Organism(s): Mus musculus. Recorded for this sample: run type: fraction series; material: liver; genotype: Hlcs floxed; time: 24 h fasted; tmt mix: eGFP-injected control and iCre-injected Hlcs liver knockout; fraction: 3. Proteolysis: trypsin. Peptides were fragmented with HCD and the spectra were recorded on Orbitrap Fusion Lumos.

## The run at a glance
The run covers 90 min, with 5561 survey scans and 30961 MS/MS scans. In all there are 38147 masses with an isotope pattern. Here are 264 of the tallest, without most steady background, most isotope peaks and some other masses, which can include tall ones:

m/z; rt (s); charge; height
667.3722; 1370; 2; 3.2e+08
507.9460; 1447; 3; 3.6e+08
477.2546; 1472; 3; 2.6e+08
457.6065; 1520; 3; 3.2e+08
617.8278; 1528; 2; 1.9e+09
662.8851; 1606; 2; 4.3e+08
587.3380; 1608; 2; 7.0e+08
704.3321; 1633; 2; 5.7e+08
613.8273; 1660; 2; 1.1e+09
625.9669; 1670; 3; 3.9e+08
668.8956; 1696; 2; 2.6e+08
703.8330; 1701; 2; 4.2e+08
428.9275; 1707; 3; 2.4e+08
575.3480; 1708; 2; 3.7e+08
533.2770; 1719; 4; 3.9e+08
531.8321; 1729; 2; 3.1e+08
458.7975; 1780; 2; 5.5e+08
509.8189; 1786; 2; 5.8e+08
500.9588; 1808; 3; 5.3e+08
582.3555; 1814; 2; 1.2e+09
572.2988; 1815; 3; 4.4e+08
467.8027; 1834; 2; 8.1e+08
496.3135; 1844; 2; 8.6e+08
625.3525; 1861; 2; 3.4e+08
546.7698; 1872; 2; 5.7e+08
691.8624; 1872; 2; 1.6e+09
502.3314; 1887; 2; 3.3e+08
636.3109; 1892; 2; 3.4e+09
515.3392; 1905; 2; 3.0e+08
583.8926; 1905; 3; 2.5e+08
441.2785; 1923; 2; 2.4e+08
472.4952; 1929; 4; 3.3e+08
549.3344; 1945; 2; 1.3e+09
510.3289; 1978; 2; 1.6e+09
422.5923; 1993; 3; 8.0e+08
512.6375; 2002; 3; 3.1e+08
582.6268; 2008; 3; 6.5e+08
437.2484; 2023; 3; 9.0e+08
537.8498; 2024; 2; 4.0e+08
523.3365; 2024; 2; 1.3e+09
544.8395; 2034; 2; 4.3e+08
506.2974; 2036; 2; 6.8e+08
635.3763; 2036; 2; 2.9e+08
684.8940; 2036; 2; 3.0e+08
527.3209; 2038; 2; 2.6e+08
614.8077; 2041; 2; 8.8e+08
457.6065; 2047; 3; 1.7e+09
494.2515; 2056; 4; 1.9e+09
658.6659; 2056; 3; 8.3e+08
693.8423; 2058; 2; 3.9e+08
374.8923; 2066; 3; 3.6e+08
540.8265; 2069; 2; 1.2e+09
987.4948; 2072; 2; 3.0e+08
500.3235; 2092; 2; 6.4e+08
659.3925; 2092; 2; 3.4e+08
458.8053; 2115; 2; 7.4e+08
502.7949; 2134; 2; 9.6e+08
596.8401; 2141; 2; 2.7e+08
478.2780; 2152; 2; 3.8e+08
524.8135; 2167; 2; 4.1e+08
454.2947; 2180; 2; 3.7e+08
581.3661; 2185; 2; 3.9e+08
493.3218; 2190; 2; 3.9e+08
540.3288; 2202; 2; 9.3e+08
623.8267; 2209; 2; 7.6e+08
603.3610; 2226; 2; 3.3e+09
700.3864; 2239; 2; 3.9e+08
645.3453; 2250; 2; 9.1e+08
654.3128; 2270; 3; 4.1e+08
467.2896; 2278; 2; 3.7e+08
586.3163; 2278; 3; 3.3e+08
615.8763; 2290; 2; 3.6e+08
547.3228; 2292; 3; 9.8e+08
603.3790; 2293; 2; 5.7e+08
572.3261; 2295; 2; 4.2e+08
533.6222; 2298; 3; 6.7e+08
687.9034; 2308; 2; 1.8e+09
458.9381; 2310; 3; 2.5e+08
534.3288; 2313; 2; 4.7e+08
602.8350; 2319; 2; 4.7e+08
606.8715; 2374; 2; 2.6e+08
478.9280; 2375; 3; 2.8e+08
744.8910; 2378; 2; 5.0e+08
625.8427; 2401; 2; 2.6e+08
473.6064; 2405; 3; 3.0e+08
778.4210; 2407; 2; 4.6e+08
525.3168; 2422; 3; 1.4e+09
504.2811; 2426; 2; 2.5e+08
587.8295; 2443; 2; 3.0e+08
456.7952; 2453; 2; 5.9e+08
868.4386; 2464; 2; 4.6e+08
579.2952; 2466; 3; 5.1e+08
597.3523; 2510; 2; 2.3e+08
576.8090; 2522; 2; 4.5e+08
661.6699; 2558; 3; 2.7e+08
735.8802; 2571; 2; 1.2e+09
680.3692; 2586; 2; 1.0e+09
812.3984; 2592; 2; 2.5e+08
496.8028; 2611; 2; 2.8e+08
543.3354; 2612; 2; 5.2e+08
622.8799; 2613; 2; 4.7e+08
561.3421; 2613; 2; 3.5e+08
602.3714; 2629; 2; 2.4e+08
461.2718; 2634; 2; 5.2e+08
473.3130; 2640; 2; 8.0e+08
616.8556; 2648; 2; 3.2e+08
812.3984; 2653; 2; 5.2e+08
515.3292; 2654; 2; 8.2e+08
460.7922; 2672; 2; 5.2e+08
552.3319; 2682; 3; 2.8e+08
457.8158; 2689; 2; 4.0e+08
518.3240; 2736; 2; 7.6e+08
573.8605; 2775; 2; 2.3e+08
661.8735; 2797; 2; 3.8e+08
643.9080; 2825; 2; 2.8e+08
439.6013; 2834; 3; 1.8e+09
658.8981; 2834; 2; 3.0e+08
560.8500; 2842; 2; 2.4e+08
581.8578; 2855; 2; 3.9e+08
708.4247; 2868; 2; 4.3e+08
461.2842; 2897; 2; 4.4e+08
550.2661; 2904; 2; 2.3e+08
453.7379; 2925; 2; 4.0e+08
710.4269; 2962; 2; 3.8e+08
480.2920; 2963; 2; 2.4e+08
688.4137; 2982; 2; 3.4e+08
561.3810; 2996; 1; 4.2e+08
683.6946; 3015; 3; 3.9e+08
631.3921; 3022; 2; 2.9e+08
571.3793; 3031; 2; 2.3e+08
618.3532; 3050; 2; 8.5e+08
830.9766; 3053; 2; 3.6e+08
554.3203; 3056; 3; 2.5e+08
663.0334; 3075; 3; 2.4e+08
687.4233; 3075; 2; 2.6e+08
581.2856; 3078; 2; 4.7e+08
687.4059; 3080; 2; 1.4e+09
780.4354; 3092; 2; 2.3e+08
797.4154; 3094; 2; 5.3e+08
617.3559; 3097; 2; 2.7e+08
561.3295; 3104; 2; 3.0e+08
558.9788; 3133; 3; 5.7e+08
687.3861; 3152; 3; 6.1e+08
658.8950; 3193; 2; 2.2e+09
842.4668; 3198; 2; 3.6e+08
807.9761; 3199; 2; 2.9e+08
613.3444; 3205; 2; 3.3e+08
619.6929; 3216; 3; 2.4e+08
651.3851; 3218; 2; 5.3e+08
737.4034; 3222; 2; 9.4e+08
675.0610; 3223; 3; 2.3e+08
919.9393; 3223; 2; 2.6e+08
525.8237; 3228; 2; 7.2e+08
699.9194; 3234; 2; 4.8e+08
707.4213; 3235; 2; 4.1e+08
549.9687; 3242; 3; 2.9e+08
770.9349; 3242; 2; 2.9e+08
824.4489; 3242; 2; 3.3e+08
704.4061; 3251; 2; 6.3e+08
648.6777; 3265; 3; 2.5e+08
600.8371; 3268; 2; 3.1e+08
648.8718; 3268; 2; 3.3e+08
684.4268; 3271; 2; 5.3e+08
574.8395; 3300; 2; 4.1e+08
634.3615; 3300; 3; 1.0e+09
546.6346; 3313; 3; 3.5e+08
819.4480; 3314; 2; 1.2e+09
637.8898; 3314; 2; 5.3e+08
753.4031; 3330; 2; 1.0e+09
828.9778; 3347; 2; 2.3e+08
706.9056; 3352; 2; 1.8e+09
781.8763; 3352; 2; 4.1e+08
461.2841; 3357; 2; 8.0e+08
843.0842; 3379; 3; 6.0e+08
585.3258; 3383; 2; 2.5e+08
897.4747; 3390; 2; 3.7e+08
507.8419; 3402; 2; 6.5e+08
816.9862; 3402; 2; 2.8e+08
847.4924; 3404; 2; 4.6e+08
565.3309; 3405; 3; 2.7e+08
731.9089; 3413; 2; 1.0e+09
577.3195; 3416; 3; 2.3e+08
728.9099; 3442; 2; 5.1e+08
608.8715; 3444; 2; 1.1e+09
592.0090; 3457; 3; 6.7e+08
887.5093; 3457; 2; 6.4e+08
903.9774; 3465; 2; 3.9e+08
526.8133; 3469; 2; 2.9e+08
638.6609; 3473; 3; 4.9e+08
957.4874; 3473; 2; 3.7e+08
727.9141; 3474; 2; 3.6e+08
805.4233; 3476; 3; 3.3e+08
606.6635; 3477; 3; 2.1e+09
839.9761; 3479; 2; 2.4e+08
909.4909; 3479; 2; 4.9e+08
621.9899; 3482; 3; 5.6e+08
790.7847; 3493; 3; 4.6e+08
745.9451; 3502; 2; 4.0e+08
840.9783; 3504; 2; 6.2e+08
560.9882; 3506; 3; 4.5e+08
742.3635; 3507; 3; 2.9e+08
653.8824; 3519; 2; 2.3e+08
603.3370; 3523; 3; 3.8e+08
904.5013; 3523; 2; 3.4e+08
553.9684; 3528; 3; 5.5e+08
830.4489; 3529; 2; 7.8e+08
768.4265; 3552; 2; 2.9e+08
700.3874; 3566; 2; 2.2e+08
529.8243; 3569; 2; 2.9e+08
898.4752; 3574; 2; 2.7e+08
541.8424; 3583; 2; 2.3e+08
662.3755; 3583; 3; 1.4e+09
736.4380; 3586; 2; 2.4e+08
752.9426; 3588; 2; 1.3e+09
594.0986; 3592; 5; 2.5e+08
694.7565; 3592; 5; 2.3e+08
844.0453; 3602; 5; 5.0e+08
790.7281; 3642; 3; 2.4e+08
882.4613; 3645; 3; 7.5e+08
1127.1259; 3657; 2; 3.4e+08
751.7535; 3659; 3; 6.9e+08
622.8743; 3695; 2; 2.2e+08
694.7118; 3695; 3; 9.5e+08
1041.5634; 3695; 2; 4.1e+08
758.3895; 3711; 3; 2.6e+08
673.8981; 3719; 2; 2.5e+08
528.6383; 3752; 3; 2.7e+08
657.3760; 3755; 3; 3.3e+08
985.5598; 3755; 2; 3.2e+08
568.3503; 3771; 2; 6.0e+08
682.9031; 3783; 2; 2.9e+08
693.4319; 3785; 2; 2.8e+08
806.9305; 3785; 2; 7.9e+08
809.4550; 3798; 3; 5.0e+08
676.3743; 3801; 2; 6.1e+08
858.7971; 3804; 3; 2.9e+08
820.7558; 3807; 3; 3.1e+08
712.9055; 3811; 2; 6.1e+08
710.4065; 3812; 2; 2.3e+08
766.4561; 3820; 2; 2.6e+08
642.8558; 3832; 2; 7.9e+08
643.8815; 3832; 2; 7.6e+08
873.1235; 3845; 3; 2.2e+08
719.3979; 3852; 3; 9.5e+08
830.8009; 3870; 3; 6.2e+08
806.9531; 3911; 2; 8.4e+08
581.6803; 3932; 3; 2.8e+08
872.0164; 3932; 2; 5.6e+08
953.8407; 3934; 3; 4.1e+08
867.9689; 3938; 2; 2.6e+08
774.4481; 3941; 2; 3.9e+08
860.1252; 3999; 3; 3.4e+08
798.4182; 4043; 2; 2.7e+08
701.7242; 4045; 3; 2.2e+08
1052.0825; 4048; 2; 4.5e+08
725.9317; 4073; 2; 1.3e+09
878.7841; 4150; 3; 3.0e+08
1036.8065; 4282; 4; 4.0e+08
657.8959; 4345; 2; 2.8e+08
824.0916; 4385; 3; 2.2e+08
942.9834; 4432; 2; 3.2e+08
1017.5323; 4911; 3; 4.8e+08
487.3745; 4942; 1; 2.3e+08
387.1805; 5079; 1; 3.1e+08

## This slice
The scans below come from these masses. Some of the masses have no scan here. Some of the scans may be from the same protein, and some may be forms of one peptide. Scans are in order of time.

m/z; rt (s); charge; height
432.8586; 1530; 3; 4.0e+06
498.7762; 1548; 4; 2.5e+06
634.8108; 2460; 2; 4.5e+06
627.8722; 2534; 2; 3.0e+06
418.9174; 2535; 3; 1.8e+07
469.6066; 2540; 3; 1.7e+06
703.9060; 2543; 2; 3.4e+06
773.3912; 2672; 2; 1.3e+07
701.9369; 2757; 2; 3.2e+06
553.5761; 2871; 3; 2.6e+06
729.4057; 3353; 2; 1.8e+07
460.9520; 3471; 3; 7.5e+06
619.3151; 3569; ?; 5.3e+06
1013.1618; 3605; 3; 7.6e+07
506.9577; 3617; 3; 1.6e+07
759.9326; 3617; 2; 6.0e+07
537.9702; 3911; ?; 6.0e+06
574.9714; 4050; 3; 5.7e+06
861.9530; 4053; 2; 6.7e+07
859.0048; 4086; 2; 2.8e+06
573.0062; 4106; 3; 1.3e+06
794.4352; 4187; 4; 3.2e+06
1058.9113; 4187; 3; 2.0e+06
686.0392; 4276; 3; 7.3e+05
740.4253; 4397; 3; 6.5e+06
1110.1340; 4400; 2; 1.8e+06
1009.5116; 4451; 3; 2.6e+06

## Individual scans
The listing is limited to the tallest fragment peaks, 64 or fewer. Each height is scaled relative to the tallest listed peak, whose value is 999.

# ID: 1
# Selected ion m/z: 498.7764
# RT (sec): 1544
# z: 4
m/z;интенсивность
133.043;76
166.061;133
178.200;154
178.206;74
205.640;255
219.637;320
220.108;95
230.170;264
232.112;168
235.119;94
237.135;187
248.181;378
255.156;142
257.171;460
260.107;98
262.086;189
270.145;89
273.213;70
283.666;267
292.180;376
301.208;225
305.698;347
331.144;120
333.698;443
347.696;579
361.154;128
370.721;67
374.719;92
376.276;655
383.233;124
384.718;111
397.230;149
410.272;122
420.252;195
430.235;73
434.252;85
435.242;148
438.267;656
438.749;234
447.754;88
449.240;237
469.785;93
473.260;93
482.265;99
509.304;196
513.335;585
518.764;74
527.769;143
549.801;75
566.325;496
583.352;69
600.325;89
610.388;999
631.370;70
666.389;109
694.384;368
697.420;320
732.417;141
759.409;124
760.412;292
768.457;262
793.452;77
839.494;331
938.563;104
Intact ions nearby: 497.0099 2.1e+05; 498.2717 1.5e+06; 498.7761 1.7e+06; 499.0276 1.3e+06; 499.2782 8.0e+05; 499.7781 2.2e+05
Best match: [TMT6plex]-AHAGQVTC[Carbamidomethyl]VAASPHK[TMT6plex], probability 99%
Explained peaks: [(610.388, "y3"), (438.267, "b2"), (376.276, "y1"), (513.335, "y2"), (347.696, "b5++"), (566.325, "b4"), (257.171, "y2++"), (694.384, "b5"), (305.698, "y3++"), (839.494, "y6"), (219.637, "b2++"), (697.420, "y4"), (283.666, "b4++"), (230.170, "cleaved tag"), (768.457, "y5"), (438.749, "b7-H2O++"), (301.208, "b1"), (509.304, "b3"), (420.252, "y6++"), (262.086, "internal-TC[Carbamidomethyl]"), (232.112, "internal-C[Carbamidomethyl]V-CO"), (397.230, "b6++"), (527.769, "b8++"), (255.156, "b3++"), (361.154, "internal-VTC[Carbamidomethyl]"), (410.272, "a2"), (331.144, "internal-C[Carbamidomethyl]VA"), (666.389, "a5"), (938.563, "y7"), (260.107, "internal-C[Carbamidomethyl]V"), (235.119, "internal-PH"), (469.785, "y7++"), (600.325, "y9++"), (447.754, "b7++"), (793.452, "b6"), (133.043, "immonium C(cam)"), (549.801, "y8++"), (518.764, "b8-H2O++"), (273.213, "a1")]

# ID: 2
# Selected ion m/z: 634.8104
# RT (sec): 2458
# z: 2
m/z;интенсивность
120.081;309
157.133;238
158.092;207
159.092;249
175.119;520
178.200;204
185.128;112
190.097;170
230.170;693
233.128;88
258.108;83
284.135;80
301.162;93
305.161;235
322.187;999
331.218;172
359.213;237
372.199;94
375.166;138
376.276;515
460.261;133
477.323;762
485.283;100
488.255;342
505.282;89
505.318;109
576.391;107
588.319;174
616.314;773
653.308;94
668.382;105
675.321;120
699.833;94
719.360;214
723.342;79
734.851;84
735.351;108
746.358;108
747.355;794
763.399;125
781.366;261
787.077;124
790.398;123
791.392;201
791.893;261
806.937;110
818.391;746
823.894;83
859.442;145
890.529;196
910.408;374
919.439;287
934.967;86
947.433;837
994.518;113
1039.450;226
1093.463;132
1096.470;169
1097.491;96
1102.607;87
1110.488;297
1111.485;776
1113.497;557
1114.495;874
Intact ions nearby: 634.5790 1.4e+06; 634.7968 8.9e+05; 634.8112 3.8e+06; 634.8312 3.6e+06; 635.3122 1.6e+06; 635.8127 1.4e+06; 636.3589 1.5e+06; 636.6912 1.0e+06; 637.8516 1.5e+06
Best match: [TMT6plex]-EEQMAEFR, probability 99%
Explained peaks: [(322.187, "y2"), (947.433, "b6"), (747.355, "b4"), (616.314, "b3"), (818.391, "b5"), (230.170, "cleaved tag"), (175.119, "y1"), (910.408, "y7"), (488.255, "b2"), (120.081, "immonium F"), (919.439, "a6"), (781.366, "y6"), (359.213, "b1"), (305.161, "y2-NH3"), (719.360, "a4"), (158.092, "y1-NH3"), (588.319, "a3"), (331.218, "a1"), (460.261, "a2"), (790.398, "a5"), (653.308, "y5"), (258.108, "internal-EQ")]

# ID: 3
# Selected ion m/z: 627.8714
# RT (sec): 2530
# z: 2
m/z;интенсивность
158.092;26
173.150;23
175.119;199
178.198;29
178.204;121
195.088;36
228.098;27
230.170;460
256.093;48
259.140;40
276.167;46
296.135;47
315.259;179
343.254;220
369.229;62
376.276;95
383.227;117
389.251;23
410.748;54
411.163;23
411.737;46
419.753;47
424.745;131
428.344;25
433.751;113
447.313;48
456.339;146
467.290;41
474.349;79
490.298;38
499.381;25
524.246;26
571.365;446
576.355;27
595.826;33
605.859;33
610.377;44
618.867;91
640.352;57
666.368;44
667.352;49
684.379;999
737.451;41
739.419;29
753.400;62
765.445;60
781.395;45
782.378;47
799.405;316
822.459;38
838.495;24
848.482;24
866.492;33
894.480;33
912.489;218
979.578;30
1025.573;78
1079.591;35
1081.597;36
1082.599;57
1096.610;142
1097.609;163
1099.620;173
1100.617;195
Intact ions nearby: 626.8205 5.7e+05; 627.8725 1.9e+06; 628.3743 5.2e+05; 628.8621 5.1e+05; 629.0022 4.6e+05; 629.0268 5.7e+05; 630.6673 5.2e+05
Best match: [TMT6plex]-ILN[Deamidated]GHTLTR, probability 99%
Explained peaks: [(684.379, "y6"), (230.170, "cleaved tag"), (571.365, "b3"), (799.405, "y7"), (343.254, "b1"), (912.489, "y8"), (175.119, "y1"), (315.259, "a1"), (456.339, "b2"), (424.745, "b6-H2O++"), (383.227, "b5++"), (433.751, "b6++"), (618.867, "parent-H2O++"), (765.445, "b5"), (667.352, "y6-NH3"), (296.135, "internal-GHT"), (782.378, "y7-NH3"), (276.167, "y2"), (781.395, "y7-H2O"), (610.377, "b4-H2O"), (666.368, "y6-H2O"), (737.451, "a5"), (259.140, "y2-NH3"), (490.298, "y4"), (195.088, "internal-GH"), (866.492, "b6"), (894.480, "y8-H2O"), (979.578, "b7"), (158.092, "y1-NH3"), (428.344, "a2"), (838.495, "a6"), (848.482, "b6-H2O"), (411.163, "internal-N[Deamidated]GHT"), (389.251, "y3")]

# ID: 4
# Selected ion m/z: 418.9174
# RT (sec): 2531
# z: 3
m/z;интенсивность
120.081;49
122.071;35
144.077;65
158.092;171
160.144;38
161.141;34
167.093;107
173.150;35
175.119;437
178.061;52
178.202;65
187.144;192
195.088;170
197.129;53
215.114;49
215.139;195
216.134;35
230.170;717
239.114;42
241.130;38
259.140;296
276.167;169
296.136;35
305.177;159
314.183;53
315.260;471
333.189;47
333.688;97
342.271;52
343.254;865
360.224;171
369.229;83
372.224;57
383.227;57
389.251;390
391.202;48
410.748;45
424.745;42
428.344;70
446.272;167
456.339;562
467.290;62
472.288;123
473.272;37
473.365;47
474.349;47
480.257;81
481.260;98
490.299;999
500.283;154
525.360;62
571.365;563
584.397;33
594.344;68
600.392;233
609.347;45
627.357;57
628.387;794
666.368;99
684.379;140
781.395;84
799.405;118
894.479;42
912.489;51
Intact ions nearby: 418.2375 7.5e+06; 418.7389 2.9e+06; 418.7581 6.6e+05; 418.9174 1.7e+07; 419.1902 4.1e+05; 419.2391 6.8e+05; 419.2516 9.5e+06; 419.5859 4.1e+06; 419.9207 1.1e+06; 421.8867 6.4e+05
The same neutral mass as scan 3, at another charge and at about the same time. Shared peaks include that scan's b5++, y1, y2, y3, y4, y6, y7 and y8.
Best match: [TMT6plex]-ILN[Deamidated]GHTLTR, probability 99%
Explained peaks: [(490.299, "y4"), (343.254, "b1"), (628.387, "b4"), (230.170, "cleaved tag"), (571.365, "b3"), (456.339, "b2"), (315.260, "a1"), (175.119, "y1"), (389.251, "y3"), (259.140, "y2-NH3"), (600.392, "a4"), (215.139, "internal-TL"), (187.144, "internal-TL-CO"), (158.092, "y1-NH3"), (195.088, "internal-GH"), (276.167, "y2"), (305.177, "y5-H2O++"), (684.379, "y6"), (472.288, "y4-H2O"), (799.405, "y7"), (167.093, "internal-GH-CO"), (666.368, "y6-H2O"), (333.688, "y6-H2O++"), (781.395, "y7-H2O"), (428.344, "a2"), (383.227, "b5++"), (372.224, "y3-NH3"), (627.357, "y5"), (197.129, "internal-TL-H2O"), (314.183, "y5++"), (912.489, "y8"), (391.202, "y7-H2O++"), (609.347, "y5-H2O"), (424.745, "b6-H2O++"), (239.114, "internal-HT"), (894.479, "y8-H2O"), (473.272, "y4-NH3"), (296.136, "internal-GHT")]

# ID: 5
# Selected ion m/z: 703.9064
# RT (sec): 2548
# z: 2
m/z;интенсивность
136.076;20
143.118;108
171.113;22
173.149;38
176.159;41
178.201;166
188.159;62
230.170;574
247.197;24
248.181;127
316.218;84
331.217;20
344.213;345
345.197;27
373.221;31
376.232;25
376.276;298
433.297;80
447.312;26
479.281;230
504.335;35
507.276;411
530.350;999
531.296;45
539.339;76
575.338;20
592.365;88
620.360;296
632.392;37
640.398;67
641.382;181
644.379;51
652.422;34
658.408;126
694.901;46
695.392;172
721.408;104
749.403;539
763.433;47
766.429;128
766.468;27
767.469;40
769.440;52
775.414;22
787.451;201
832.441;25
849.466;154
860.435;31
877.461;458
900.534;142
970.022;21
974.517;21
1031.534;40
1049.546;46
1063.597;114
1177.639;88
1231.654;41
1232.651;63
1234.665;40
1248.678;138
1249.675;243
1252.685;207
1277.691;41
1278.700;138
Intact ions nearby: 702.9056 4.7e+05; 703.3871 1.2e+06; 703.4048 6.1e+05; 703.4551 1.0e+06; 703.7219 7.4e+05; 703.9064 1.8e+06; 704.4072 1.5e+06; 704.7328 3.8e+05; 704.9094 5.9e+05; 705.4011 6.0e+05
Best match: [TMT6plex]-NYLEQPGK[TMT6plex], probability 99%
Explained peaks: [(530.350, "y3"), (230.170, "cleaved tag"), (749.403, "b4"), (877.461, "b5"), (507.276, "b2"), (344.213, "b1"), (376.276, "y1"), (620.360, "b3"), (479.281, "a2"), (787.451, "y5"), (641.382, "y4-NH3"), (695.392, "parent-NH3++"), (849.466, "a5"), (900.534, "y6"), (658.408, "y4"), (1063.597, "y7"), (721.408, "a4"), (592.365, "a3"), (316.218, "a1"), (433.297, "y2"), (640.398, "y4-H2O"), (769.440, "y5-H2O"), (694.901, "parent-H2O++"), (1031.534, "b7"), (860.435, "b5-NH3"), (974.517, "b6"), (136.076, "immonium Y")]

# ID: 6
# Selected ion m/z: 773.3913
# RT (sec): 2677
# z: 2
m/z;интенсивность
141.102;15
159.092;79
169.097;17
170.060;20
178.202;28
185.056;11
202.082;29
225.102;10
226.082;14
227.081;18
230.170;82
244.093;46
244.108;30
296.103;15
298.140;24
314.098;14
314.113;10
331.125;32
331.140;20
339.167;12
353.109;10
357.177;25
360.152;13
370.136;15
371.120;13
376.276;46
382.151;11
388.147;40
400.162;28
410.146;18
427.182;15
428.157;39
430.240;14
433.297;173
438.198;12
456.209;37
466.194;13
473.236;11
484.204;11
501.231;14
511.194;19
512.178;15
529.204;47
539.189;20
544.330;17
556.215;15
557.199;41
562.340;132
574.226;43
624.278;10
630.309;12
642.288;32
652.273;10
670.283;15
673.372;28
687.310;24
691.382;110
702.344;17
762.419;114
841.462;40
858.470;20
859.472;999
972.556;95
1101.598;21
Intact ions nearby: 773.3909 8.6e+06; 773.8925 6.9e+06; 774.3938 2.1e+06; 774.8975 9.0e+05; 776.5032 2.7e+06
Best match: WGSNELPAEEGK[TMT6plex], probability 99%
Explained peaks: [(859.472, "y6"), (433.297, "y2"), (562.340, "y3"), (762.419, "y5"), (691.382, "y4"), (972.556, "y7"), (230.170, "cleaved tag"), (159.092, "immonium W"), (244.093, "internal-NE"), (376.276, "y1"), (574.226, "b5"), (557.199, "b5-NH3"), (388.147, "internal-GSNE"), (841.462, "y6-H2O"), (428.157, "b4-NH3"), (331.125, "internal-SNE"), (244.108, "b2"), (202.082, "internal-SN"), (673.372, "y4-H2O"), (357.177, "internal-NEL"), (298.140, "internal-PAE"), (687.310, "b6"), (1101.598, "y8"), (331.140, "b3"), (544.330, "y3-H2O"), (169.097, "internal-PA"), (141.102, "internal-PA-CO"), (427.182, "internal-PAEE"), (670.283, "b6-NH3"), (556.215, "b5-H2O"), (430.240, "y6++"), (226.082, "internal-NE-H2O"), (339.167, "internal-NEL-H2O"), (484.204, "internal-PAEEG")]

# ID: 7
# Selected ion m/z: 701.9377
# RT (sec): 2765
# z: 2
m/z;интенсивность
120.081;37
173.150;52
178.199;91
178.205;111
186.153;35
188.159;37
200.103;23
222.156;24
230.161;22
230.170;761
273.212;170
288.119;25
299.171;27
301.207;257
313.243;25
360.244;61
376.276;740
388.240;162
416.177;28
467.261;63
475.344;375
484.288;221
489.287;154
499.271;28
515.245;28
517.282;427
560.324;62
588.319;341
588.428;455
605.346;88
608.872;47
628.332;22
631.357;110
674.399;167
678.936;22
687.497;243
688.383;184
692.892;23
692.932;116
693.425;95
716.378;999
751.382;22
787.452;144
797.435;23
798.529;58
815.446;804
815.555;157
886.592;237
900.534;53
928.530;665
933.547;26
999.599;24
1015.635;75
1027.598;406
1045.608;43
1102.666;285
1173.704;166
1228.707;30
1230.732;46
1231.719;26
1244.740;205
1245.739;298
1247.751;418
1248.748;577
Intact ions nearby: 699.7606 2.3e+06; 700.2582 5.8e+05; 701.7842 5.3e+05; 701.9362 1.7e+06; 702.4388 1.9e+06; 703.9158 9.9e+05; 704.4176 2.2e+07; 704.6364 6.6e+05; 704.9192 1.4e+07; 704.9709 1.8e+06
Best match: [TMT6plex]-ASEAQVLVK[TMT6plex], probability 99%
Explained peaks: [(716.378, "b5"), (815.446, "b6"), (230.170, "cleaved tag"), (376.276, "y1"), (928.530, "b7"), (588.428, "y3"), (517.282, "b3"), (1027.598, "b8"), (475.344, "y2"), (588.319, "b4"), (1102.666, "y8"), (301.207, "b1"), (687.497, "y4"), (886.592, "y6"), (688.383, "a5"), (273.212, "a1"), (388.240, "b2"), (815.555, "y5"), (489.287, "a3"), (787.452, "a6"), (692.932, "parent-H2O++"), (693.425, "parent-NH3++"), (1015.635, "y7"), (560.324, "a4"), (360.244, "a2"), (798.529, "y5-NH3"), (900.534, "a7"), (416.177, "internal-SEAQ"), (499.271, "b3-H2O"), (299.171, "internal-AQV"), (288.119, "internal-SEA"), (999.599, "a8"), (797.435, "b6-H2O"), (200.103, "internal-AQ")]

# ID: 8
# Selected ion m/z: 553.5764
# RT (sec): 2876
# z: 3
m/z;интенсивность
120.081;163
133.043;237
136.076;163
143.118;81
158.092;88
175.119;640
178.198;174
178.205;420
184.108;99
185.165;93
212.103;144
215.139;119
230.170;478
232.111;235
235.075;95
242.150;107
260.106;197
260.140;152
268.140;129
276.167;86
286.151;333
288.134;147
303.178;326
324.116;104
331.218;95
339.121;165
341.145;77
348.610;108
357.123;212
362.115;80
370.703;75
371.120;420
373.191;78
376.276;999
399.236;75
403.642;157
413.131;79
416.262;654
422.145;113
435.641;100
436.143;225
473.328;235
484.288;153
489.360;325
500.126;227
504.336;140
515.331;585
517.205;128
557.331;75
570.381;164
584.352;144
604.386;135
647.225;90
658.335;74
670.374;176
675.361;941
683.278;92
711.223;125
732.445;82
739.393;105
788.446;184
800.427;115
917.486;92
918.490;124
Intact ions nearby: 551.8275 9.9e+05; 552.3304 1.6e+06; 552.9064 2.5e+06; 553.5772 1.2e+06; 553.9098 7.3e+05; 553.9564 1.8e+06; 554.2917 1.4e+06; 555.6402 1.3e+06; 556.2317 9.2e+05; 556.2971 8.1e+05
Best match: not identified

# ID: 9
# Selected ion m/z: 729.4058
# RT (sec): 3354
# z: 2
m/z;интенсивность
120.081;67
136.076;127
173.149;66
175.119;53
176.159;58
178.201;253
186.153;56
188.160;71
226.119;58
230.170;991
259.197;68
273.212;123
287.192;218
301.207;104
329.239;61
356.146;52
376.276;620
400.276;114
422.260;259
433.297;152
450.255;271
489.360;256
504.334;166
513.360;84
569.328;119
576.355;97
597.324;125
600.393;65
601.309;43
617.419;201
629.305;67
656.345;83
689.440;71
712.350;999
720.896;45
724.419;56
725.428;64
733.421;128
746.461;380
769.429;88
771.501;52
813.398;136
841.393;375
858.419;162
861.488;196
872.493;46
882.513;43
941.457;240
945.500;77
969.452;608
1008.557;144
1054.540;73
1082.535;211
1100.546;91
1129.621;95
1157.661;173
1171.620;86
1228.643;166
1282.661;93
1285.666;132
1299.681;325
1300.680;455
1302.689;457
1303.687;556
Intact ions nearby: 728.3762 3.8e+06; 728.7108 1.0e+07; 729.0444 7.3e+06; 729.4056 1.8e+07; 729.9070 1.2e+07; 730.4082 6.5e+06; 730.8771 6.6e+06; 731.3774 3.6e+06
Best match: [TMT6plex]-GYFDEQLK[TMT6plex], probability 99%
Explained peaks: [(712.350, "b4"), (230.170, "cleaved tag"), (376.276, "y1"), (969.452, "b6"), (746.461, "y4"), (841.393, "b5"), (450.255, "b2"), (422.260, "a2"), (489.360, "y2"), (941.457, "a6"), (287.192, "b1"), (1082.535, "b7"), (617.419, "y3"), (861.488, "y5"), (1008.557, "y6"), (813.398, "a5"), (136.076, "immonium Y"), (597.324, "b3"), (569.328, "a3"), (1171.620, "y7"), (1054.540, "a7"), (259.197, "a1"), (120.081, "immonium F"), (600.393, "y3-NH3"), (720.896, "parent-NH3++")]

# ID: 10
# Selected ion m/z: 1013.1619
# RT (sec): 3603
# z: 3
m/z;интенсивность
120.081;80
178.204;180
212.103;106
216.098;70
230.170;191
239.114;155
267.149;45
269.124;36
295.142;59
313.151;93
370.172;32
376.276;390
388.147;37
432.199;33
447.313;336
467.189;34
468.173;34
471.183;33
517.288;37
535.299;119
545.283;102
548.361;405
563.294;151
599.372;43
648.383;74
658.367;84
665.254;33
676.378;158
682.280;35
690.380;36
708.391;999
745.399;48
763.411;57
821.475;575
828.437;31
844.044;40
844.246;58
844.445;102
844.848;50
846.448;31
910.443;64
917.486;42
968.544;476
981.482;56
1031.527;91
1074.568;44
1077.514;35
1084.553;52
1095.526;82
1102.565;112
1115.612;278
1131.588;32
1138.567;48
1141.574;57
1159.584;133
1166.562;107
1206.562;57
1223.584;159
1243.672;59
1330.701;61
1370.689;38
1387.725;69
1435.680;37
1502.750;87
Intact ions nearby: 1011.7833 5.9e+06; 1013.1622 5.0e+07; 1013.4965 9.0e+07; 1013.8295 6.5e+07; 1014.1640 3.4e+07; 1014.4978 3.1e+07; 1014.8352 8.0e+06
Best match: unidentified

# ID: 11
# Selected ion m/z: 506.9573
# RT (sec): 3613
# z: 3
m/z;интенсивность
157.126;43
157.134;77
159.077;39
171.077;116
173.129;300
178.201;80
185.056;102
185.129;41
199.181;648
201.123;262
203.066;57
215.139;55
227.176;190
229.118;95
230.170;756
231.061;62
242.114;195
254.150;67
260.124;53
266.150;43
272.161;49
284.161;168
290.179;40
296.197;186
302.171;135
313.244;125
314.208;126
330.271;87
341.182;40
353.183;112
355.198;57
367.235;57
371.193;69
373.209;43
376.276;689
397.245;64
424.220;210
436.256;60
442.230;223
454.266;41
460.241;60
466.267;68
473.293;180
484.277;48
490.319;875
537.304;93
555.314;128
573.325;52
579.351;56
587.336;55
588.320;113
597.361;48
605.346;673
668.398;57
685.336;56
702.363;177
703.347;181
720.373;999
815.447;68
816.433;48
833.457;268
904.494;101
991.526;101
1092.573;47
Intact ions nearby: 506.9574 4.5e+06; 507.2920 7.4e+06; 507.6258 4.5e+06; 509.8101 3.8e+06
Best match: LISLTSALDDNK[TMT6plex], probability 99%
Explained peaks: [(720.373, "y4"), (490.319, "y2"), (230.170, "cleaved tag"), (376.276, "y1"), (605.346, "y3"), (199.181, "a2"), (173.129, "internal-IS-CO"), (833.457, "y5"), (201.123, "internal-IS"), (242.114, "internal-TSA-H2O"), (227.176, "b2"), (296.197, "b3-H2O"), (703.347, "y4-NH3"), (473.293, "y2-NH3"), (702.363, "y4-H2O"), (284.161, "internal-SLT-H2O"), (302.171, "internal-SLT"), (314.208, "b3"), (588.320, "y3-NH3"), (991.526, "y7"), (904.494, "y6"), (229.118, "internal-LD"), (157.134, "internal-AL-CO"), (815.447, "y5-H2O"), (254.150, "internal-SAL-H2O"), (231.061, "internal-DD"), (203.066, "internal-DD-CO"), (668.398, "b7-H2O"), (215.139, "internal-LT"), (587.336, "y3-H2O"), (260.124, "internal-TSA"), (272.161, "internal-SAL"), (597.361, "b6-H2O"), (816.433, "y5-NH3"), (1092.573, "y8"), (373.209, "internal-LTSA"), (185.129, "internal-AL"), (159.077, "internal-SA")]

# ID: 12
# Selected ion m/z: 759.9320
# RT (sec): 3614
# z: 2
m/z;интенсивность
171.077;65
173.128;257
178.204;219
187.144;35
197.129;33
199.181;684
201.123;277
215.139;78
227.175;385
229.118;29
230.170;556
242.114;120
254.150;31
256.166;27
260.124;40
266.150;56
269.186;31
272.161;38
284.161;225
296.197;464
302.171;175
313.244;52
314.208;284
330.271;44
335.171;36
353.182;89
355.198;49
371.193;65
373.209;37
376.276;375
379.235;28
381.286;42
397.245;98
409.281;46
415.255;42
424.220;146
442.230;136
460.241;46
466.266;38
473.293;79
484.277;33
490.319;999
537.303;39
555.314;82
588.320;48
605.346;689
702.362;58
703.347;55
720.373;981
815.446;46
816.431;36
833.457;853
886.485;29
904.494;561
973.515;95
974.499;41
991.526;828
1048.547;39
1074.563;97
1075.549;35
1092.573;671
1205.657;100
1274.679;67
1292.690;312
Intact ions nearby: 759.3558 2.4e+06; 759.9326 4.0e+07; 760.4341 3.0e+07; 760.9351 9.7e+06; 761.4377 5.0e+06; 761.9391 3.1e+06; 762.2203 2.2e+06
The same neutral mass as scan 11, at another charge and at about the same time. Shared peaks include that scan's y1, y2, y3, y4, y5, y6, y7 and y8.
Best match: LISLTSALDDNK[TMT6plex], probability 99%
Explained peaks: [(490.319, "y2"), (720.373, "y4"), (833.457, "y5"), (991.526, "y7"), (605.346, "y3"), (199.181, "a2"), (1092.573, "y8"), (904.494, "y6"), (230.170, "cleaved tag"), (296.197, "b3-H2O"), (227.175, "b2"), (376.276, "y1"), (1292.690, "y10"), (314.208, "b3"), (201.123, "internal-IS"), (173.128, "internal-IS-CO"), (284.161, "internal-SLT-H2O"), (302.171, "internal-SLT"), (242.114, "internal-TSA-H2O"), (1205.657, "y9"), (1074.563, "y8-H2O"), (973.515, "y7-H2O"), (473.293, "y2-NH3"), (215.139, "internal-LT"), (1274.679, "y10-H2O"), (702.362, "y4-H2O"), (703.347, "y4-NH3"), (588.320, "y3-NH3"), (409.281, "b4-H2O"), (815.446, "y5-H2O"), (415.255, "internal-ISLT"), (974.499, "y7-NH3"), (260.124, "internal-TSA"), (272.161, "internal-SAL"), (373.209, "internal-LTSA"), (816.431, "y5-NH3"), (187.144, "internal-LT-CO"), (1075.549, "y8-NH3"), (197.129, "internal-LT-H2O"), (254.150, "internal-SAL-H2O"), (229.118, "internal-LD"), (886.485, "y6-H2O")]

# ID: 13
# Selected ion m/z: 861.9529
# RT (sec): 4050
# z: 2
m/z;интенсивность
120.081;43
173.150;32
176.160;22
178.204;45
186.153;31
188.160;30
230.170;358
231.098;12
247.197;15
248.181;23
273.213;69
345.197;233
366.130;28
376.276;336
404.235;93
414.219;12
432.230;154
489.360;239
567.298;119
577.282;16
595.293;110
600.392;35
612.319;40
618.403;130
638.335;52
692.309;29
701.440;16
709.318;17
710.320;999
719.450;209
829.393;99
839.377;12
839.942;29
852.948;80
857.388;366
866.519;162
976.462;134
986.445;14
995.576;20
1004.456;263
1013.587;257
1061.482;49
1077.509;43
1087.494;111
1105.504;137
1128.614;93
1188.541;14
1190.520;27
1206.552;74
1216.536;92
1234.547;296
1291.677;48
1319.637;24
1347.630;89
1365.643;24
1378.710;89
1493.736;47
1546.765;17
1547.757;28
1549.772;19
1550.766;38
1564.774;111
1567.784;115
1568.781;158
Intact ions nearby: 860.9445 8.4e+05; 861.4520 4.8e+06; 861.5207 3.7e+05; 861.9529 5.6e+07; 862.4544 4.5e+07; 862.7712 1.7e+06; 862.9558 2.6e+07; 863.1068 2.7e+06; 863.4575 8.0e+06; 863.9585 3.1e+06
Best match: [TMT6plex]-DSYDFFTEIK[TMT6plex], probability 99%
Explained peaks: [(710.320, "b4"), (857.388, "b5"), (230.170, "cleaved tag"), (376.276, "y1"), (1234.547, "b8"), (1004.456, "b6"), (1013.587, "y6"), (489.360, "y2"), (345.197, "b1"), (719.450, "y4"), (866.519, "y5"), (432.230, "b2"), (1105.504, "b7"), (976.462, "a6"), (618.403, "y3"), (567.298, "a3"), (1087.494, "b7-H2O"), (595.293, "b3"), (829.393, "a5"), (404.235, "a2"), (1128.614, "y7"), (1216.536, "b8-H2O"), (1378.710, "y9"), (1347.630, "b9"), (852.948, "parent-H2O++"), (1206.552, "a8"), (1291.677, "y8"), (120.081, "immonium F"), (1077.509, "a7"), (600.392, "y3-H2O"), (692.309, "b4-H2O"), (366.130, "internal-SYD"), (1319.637, "a9"), (995.576, "y6-H2O"), (701.440, "y4-H2O"), (577.282, "b3-H2O"), (986.445, "b6-H2O"), (839.377, "b5-H2O"), (414.219, "b2-H2O"), (231.098, "internal-TE")]

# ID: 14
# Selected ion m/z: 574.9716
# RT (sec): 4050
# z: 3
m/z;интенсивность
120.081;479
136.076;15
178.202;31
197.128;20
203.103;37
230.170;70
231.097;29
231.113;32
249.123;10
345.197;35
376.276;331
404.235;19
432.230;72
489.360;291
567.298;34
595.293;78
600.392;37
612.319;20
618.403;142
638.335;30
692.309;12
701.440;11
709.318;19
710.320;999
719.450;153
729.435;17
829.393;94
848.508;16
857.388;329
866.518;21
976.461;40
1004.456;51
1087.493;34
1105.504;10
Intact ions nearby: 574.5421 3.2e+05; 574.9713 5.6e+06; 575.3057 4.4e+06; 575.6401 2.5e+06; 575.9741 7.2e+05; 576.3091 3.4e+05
The same neutral mass as scan 13, at another charge and at about the same time. Recurring here: scan 13's b5, b6, b7, y1, y2, y3, y4 and y5.
Best match: [TMT6plex]-DSYDFFTEIK[TMT6plex], probability 99%
Explained peaks: [(710.320, "b4"), (120.081, "immonium F"), (376.276, "y1"), (857.388, "b5"), (489.360, "y2"), (719.450, "y4"), (618.403, "y3"), (829.393, "a5"), (595.293, "b3"), (432.230, "b2"), (230.170, "cleaved tag"), (1004.456, "b6"), (976.461, "a6"), (600.392, "y3-H2O"), (203.103, "internal-TE-CO"), (345.197, "b1"), (567.298, "a3"), (1087.493, "b7-H2O"), (231.113, "internal-FT-H2O"), (231.097, "internal-TE"), (866.518, "y5"), (404.235, "a2"), (848.508, "y5-H2O"), (136.076, "immonium Y"), (692.309, "b4-H2O"), (701.440, "y4-H2O"), (249.123, "internal-FT"), (1105.504, "b7")]

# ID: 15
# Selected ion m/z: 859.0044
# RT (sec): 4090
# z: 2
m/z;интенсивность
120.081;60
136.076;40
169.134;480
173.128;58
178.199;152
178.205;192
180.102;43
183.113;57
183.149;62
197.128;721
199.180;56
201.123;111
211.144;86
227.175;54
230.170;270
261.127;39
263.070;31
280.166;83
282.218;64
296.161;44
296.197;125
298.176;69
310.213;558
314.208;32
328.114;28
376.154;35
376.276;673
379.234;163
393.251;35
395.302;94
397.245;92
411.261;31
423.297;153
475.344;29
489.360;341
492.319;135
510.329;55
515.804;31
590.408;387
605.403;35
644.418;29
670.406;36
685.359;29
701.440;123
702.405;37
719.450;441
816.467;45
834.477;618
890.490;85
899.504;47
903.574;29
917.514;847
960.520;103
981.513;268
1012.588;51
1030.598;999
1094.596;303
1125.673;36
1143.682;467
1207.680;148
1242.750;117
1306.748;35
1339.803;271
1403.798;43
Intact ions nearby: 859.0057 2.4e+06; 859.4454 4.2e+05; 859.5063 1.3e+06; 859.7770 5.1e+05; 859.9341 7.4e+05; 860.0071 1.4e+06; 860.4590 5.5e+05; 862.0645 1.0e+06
Best match: ISLPVILM[Oxidation]DETLK[TMT6plex], probability 99%
Explained peaks: [(1030.598, "y7-CH4SO"), (917.514, "y6-CH4SO"), (376.276, "y1"), (834.477, "y5"), (310.213, "internal-LPV"), (1143.682, "y8-CH4SO"), (719.450, "y4"), (590.408, "y3"), (489.360, "y2"), (1094.596, "y7"), (1339.803, "y10-CH4SO"), (230.170, "cleaved tag"), (981.513, "y6"), (423.297, "internal-LPVI"), (1207.680, "y8"), (492.319, "b5-H2O"), (296.197, "b3-H2O"), (701.440, "y4-H2O"), (1242.750, "y9-CH4SO"), (201.123, "b2"), (397.245, "internal-SLPV"), (280.166, "internal-SLP-H2O"), (298.176, "internal-SLP"), (173.128, "a2"), (183.113, "b2-H2O"), (510.329, "b5"), (816.467, "y5-H2O"), (1403.798, "y10"), (702.405, "y10++"), (670.406, "y10-CH4SO++"), (1306.748, "y9"), (393.251, "b4-H2O"), (376.154, "internal-LM[Oxidation]D"), (605.403, "b6-H2O"), (314.208, "b3"), (411.261, "b4"), (685.359, "internal-PVILM[Oxidation]D")]

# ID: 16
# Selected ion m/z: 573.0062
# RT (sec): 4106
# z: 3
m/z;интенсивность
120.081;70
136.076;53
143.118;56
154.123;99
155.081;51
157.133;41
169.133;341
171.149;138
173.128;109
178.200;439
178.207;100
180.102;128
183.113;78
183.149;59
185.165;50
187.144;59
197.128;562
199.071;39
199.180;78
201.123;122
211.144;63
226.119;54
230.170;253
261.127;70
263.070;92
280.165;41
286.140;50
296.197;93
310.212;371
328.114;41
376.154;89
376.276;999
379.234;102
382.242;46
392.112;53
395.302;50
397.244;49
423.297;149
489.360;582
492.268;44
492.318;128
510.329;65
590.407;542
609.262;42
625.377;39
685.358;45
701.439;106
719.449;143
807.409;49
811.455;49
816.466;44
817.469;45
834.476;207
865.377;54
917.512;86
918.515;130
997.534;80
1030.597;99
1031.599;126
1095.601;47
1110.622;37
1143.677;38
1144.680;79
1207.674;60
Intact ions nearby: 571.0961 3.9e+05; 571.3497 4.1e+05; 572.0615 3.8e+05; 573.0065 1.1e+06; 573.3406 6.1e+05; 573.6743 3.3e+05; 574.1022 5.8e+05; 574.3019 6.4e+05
Same neutral mass as scan 15, in a different charge state and at about the same time. Shared peaks include that scan's b2, b5, y1, y2, y3, y4, y5 and y8.
Best match: ISLPVILM[Oxidation]DETLK[TMT6plex], probability 99%
Explained peaks: [(376.276, "y1"), (489.360, "y2"), (590.407, "y3"), (310.212, "internal-LPV"), (230.170, "cleaved tag"), (834.476, "y5"), (423.297, "internal-LPVI"), (719.449, "y4"), (492.318, "b5-H2O"), (1031.599, "y7-CH4SO M+1"), (201.123, "b2"), (173.128, "a2"), (701.439, "y4-H2O"), (1030.597, "y7-CH4SO"), (296.197, "b3-H2O"), (376.154, "internal-LM[Oxidation]D"), (917.512, "y6-CH4SO"), (183.113, "b2-H2O"), (510.329, "b5"), (1207.674, "y8"), (392.112, "internal-M[Oxidation]DE"), (397.244, "internal-SLPV"), (817.469, "y5-H2O M+1"), (685.358, "internal-PVILM[Oxidation]D"), (816.466, "y5-H2O"), (1143.677, "y8-CH4SO")]

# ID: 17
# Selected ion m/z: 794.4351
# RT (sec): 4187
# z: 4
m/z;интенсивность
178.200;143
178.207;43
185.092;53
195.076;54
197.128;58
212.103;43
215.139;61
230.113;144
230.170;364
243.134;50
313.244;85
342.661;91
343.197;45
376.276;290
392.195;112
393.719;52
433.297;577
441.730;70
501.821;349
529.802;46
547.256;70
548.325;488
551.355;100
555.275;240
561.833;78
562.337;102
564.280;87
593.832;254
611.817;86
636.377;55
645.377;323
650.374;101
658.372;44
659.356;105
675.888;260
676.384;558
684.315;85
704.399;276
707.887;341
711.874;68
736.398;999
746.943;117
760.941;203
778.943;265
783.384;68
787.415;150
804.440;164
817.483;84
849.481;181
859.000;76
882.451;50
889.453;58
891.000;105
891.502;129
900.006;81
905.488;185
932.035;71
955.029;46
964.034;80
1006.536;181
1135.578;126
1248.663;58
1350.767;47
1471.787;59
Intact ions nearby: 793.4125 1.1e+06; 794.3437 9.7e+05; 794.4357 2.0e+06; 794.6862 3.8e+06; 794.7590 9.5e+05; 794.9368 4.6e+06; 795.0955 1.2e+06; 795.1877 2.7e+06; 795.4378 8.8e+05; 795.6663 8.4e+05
Best match: [TMT6plex]-RVQQM[Oxidation]IGQIDGLITQLETTQQDGK[TMT6plex], probability 99%
Explained peaks: [(736.398, "b11++"), (433.297, "y2"), (676.384, "y4"), (548.325, "y3"), (230.170, "cleaved tag"), (707.887, "b10++"), (376.276, "y1"), (593.832, "b8++"), (905.488, "y6"), (849.481, "b13++"), (1006.536, "y7"), (804.440, "y5"), (787.415, "y5-NH3"), (230.113, "internal-TQ"), (891.502, "b14-H2O++ M+1"), (1135.578, "y8"), (891.000, "b14-H2O++"), (659.356, "y4-NH3"), (650.374, "b9++"), (900.006, "b14++"), (964.034, "b15++"), (215.139, "internal-IT"), (1471.787, "b11"), (1248.663, "y9"), (197.128, "internal-IT-H2O"), (393.719, "y5-H2O++"), (243.134, "internal-LE"), (1350.767, "b10-CH4SO"), (955.029, "b15-H2O++"), (529.802, "b7++"), (343.197, "internal-ITQ"), (658.372, "y4-H2O"), (212.103, "internal-TQ-H2O")]

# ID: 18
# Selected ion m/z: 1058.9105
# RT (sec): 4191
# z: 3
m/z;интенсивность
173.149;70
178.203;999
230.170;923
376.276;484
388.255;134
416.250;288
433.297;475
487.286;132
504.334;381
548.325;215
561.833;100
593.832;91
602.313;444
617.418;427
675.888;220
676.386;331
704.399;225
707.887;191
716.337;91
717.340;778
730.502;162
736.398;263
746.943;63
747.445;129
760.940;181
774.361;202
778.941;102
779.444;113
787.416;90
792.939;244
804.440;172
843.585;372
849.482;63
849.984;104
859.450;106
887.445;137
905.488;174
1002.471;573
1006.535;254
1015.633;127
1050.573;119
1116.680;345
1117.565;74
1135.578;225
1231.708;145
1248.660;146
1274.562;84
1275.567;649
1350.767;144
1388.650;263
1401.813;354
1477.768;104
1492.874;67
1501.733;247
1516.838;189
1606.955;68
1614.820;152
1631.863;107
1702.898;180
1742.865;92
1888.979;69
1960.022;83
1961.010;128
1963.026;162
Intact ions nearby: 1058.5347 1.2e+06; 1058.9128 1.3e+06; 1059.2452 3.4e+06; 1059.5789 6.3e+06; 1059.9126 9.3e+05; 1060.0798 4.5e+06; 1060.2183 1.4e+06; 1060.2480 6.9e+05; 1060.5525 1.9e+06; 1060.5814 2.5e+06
Same neutral mass as scan 17, in a different charge state and at about the same time. Recurring here: scan 17's y2, y3, y4, y5, y6, y7, y8 and y9.
Best match: [TMT6plex]-RVQQM[Oxidation]IGQIDGLITQLETTQQDGK[TMT6plex], probability 99%
Explained peaks: [(230.170, "cleaved tag"), (376.276, "y1"), (433.297, "y2"), (676.386, "y4"), (736.398, "b11++"), (1006.535, "y7"), (792.939, "b12++"), (1135.578, "y8"), (548.325, "y3"), (707.887, "b10++"), (905.488, "y6"), (804.440, "y5"), (1248.660, "y9"), (1350.767, "b10-CH4SO"), (1477.768, "y11"), (849.984, "b13++ M+1"), (593.832, "b8++"), (787.416, "y5-NH3"), (1117.565, "y8-H2O"), (849.482, "b13++")]

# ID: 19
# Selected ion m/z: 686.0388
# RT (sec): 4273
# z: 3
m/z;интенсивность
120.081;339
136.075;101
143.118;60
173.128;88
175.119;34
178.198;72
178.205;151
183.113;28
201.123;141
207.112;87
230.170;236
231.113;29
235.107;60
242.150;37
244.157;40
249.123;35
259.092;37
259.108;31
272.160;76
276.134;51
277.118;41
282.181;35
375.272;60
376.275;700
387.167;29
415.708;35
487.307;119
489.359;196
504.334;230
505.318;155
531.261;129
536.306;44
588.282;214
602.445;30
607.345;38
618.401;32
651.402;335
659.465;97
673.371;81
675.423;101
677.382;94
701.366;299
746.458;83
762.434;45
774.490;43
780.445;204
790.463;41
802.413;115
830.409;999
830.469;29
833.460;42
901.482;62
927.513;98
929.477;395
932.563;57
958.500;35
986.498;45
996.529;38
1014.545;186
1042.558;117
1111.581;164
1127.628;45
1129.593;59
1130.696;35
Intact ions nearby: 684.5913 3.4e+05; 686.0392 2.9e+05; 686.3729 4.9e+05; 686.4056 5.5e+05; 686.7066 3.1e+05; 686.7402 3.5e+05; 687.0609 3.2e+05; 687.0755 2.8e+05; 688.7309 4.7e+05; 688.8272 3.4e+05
Best match: [TMT6plex]-GEDGLEVLSFEFQK[TMT6plex], probability 99%
Explained peaks: [(830.409, "b6"), (376.275, "y1"), (929.477, "b7"), (120.081, "immonium F"), (651.402, "y3"), (701.366, "b5"), (230.170, "cleaved tag"), (504.334, "y2"), (588.282, "b4"), (780.445, "y4"), (1014.545, "y6"), (1111.581, "b9-H2O"), (201.123, "internal-LS"), (531.261, "b3"), (487.307, "y2-NH3"), (1042.558, "b8"), (802.413, "a6"), (927.513, "y5"), (173.128, "internal-LS-CO"), (207.112, "internal-SF-CO"), (673.371, "a5"), (901.482, "a7"), (235.107, "internal-SF"), (1129.593, "b9"), (276.134, "internal-FQ"), (1127.628, "y7"), (762.434, "y4-H2O"), (277.118, "internal-FE"), (244.157, "y2-NH3++"), (996.529, "y6-H2O"), (249.123, "internal-FE-CO"), (259.108, "internal-FE-H2O"), (183.113, "internal-LS-H2O")]

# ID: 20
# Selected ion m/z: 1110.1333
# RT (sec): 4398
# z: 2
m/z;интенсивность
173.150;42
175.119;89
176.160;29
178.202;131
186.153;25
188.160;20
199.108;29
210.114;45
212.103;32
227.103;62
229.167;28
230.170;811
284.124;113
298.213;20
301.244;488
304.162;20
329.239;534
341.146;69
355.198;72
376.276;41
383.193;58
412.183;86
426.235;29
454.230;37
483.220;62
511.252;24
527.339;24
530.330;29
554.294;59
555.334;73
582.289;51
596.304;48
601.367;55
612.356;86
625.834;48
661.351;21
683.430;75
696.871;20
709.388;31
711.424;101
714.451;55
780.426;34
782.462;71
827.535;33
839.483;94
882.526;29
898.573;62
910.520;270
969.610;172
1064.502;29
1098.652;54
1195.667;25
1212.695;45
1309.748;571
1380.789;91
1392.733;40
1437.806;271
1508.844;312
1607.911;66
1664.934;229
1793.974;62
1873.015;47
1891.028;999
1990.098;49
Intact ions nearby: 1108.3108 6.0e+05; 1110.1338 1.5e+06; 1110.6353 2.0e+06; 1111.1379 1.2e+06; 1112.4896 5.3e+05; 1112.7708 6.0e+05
Best match: [TMT6plex]-VPEGVAGAPNEAALLALIER, probability 99%
Explained peaks: [(1891.028, "y19"), (230.170, "cleaved tag"), (1309.748, "y12"), (329.239, "b1"), (301.244, "a1"), (1508.844, "y15"), (1437.806, "y14"), (910.520, "b8"), (1664.934, "y17"), (969.610, "y9"), (284.124, "internal-PEG"), (711.424, "b5"), (839.483, "b7"), (1380.789, "y13"), (175.119, "y1"), (612.356, "b4"), (412.183, "internal-APNE"), (683.430, "a5"), (555.334, "b3"), (782.462, "b6"), (341.146, "internal-PNE"), (1607.911, "y16"), (227.103, "internal-PE"), (898.573, "y8"), (1793.974, "y18"), (483.220, "internal-PNEAA"), (383.193, "internal-PEGV"), (601.367, "y5"), (714.451, "y6"), (1098.652, "y10"), (596.304, "internal-PNEAAL"), (1873.015, "y19-H2O"), (1212.695, "y11"), (1392.733, "b13"), (454.230, "internal-PEGVA"), (827.535, "y7"), (212.103, "internal-PN"), (882.526, "a8"), (199.108, "internal-PE-CO"), (530.330, "y4"), (1195.667, "y11-NH3"), (511.252, "internal-PEGVAG"), (527.339, "a3"), (298.213, "internal-ALL"), (304.162, "y2")]

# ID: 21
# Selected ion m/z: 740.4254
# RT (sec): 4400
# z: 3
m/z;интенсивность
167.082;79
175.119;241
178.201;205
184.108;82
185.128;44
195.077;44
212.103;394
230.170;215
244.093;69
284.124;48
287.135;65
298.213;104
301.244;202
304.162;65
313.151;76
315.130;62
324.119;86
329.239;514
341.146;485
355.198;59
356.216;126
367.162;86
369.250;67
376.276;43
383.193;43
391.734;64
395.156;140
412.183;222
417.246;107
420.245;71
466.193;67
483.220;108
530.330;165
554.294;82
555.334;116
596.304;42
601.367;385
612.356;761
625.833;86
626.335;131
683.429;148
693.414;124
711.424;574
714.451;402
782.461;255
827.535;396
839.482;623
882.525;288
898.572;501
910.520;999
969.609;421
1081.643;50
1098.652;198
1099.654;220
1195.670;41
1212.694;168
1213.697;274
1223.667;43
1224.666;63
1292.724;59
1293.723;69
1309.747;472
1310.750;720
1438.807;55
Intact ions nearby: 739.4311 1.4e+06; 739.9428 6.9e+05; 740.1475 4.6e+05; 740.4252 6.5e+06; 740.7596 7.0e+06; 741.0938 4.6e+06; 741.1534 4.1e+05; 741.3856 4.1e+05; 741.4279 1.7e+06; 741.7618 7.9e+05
Same neutral mass as scan 20, at another charge and at about the same time. Recurring here: scan 20's y5, y6, y7, y8, y9, y10, y11 and y12.
Best match: [TMT6plex]-VPEGVAGAPNEAALLALIER, probability 99%
Explained peaks: [(910.520, "b8"), (612.356, "b4"), (1310.750, "y12 M+1"), (839.482, "b7"), (711.424, "b5"), (329.239, "b1"), (898.572, "y8"), (341.146, "internal-PNE"), (1309.747, "y12"), (969.609, "y9"), (714.451, "y6"), (827.535, "y7"), (212.103, "internal-PN"), (601.367, "y5"), (882.525, "a8"), (782.461, "b6"), (175.119, "y1"), (412.183, "internal-APNE"), (1099.654, "y10 M+1"), (230.170, "cleaved tag"), (301.244, "a1"), (1098.652, "y10"), (1212.694, "y11"), (530.330, "y4"), (683.429, "a5"), (356.216, "internal-LIE"), (693.414, "b5-H2O"), (555.334, "b3"), (483.220, "internal-PNEAA"), (417.246, "y3"), (298.213, "internal-ALL"), (184.108, "internal-PN-CO"), (244.093, "internal-NE"), (1293.723, "y12-NH3 M+1"), (369.250, "internal-AALL"), (304.162, "y2"), (287.135, "y2-NH3"), (315.130, "internal-NEA"), (1292.724, "y12-NH3"), (284.124, "internal-PEG"), (185.128, "internal-AL"), (383.193, "internal-PEGV"), (596.304, "internal-PNEAAL"), (1195.670, "y11-NH3")]

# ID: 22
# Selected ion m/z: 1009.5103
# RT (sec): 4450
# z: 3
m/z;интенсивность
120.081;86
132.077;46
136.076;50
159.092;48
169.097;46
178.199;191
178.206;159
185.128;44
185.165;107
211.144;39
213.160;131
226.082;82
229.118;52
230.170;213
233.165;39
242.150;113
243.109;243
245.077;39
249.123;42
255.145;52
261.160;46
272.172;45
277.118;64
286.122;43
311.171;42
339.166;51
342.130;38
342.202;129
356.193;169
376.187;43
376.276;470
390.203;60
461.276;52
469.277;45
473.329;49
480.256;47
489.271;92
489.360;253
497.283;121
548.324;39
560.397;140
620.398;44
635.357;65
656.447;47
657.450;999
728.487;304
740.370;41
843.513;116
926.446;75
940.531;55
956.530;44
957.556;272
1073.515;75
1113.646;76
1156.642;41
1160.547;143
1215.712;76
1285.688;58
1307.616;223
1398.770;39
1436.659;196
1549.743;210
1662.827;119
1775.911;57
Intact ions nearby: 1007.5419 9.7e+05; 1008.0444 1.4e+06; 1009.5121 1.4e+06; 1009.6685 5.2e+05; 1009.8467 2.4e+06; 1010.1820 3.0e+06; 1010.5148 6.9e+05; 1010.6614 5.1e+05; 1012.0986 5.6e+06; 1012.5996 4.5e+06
Best match: IVEFLQSFDEITAM[Oxidation]TGDGVNDAPALK[TMT6plex], probability 90%
Explained peaks: [(657.450, "y4"), (376.276, "y1"), (728.487, "y5"), (957.556, "y7"), (489.360, "y2"), (230.170, "cleaved tag"), (560.397, "y3"), (213.160, "b2"), (342.202, "b3"), (843.513, "y6"), (242.150, "internal-LQ"), (185.165, "a2"), (489.271, "b4"), (120.081, "immonium F"), (1113.646, "y9"), (277.118, "internal-EF"), (390.203, "internal-EFL"), (1285.688, "y11"), (940.531, "y7-NH3"), (229.118, "internal-VE"), (461.276, "a4"), (169.097, "internal-AP"), (261.160, "internal-FL"), (185.128, "internal-AL"), (376.187, "internal-VEF"), (249.123, "internal-EF-CO"), (548.324, "y9-H2O++"), (233.165, "internal-FL-CO"), (245.077, "internal-DE")]

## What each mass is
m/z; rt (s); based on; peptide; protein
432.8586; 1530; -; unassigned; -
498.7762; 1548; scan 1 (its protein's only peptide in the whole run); [TMT6plex]-AHAGQVTC[Carbamidomethyl]VAASPHK[TMT6plex]; Wdr77 (rests on one peptide)
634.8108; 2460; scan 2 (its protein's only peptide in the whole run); [TMT6plex]-EEQMAEFR; Tdo2 (rests on one peptide)
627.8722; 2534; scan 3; [TMT6plex]-ILN[Deamidated]GHTLTR; Letm1
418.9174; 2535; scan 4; [TMT6plex]-ILN[Deamidated]GHTLTR; Letm1
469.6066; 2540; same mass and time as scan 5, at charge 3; [TMT6plex]-NYLEQPGK[TMT6plex]; Atp2a2
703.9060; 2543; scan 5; [TMT6plex]-NYLEQPGK[TMT6plex]; Atp2a2
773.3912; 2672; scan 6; WGSNELPAEEGK[TMT6plex]; Atp2a2
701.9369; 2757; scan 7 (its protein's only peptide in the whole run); [TMT6plex]-ASEAQVLVK[TMT6plex]; Itgal (rests on one peptide)
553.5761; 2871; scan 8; unassigned; -
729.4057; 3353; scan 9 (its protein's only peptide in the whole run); [TMT6plex]-GYFDEQLK[TMT6plex]; Mrpl49 (rests on one peptide)
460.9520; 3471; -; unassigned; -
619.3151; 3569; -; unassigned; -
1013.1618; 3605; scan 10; unassigned; -
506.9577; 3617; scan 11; LISLTSALDDNK[TMT6plex]; Letm1
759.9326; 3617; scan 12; LISLTSALDDNK[TMT6plex]; Letm1
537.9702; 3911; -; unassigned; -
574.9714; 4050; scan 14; [TMT6plex]-DSYDFFTEIK[TMT6plex]; Aldh8a1
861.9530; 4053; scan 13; [TMT6plex]-DSYDFFTEIK[TMT6plex]; Aldh8a1
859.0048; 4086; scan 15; ISLPVILM[Oxidation]DETLK[TMT6plex]; Atp2a2
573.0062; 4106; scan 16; ISLPVILM[Oxidation]DETLK[TMT6plex]; Atp2a2
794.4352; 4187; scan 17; [TMT6plex]-RVQQM[Oxidation]IGQIDGLITQLETTQQDGK[TMT6plex]; Letm1
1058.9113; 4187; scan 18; [TMT6plex]-RVQQM[Oxidation]IGQIDGLITQLETTQQDGK[TMT6plex]; Letm1
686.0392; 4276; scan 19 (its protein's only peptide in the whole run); [TMT6plex]-GEDGLEVLSFEFQK[TMT6plex]; Atp13a1 (rests on one peptide)
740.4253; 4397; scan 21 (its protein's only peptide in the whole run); [TMT6plex]-VPEGVAGAPNEAALLALIER; Rbm47 (rests on one peptide)
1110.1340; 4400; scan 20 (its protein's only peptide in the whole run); [TMT6plex]-VPEGVAGAPNEAALLALIER; Rbm47 (rests on one peptide)
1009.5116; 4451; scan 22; IVEFLQSFDEITAM[Oxidation]TGDGVNDAPALK[TMT6plex]; Atp2a2

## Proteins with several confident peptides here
- Scans 3, 4, 11, 12, 17 and 18: 3 peptides of Mitochondrial proton/calcium exchanger protein (Letm1, Q9Z2I0). These scans cover residues 184-192, 610-633 and 667-678 of its 738 residues.
- Scans 5, 6, 15, 16 and 22: 4 peptides of Sarcoplasmic/endoplasmic reticulum calcium ATPase 2 (Atp2a2, O55143). These scans cover residues 36-47, 686-711, 972-984 and 989-996 of its 1044 residues.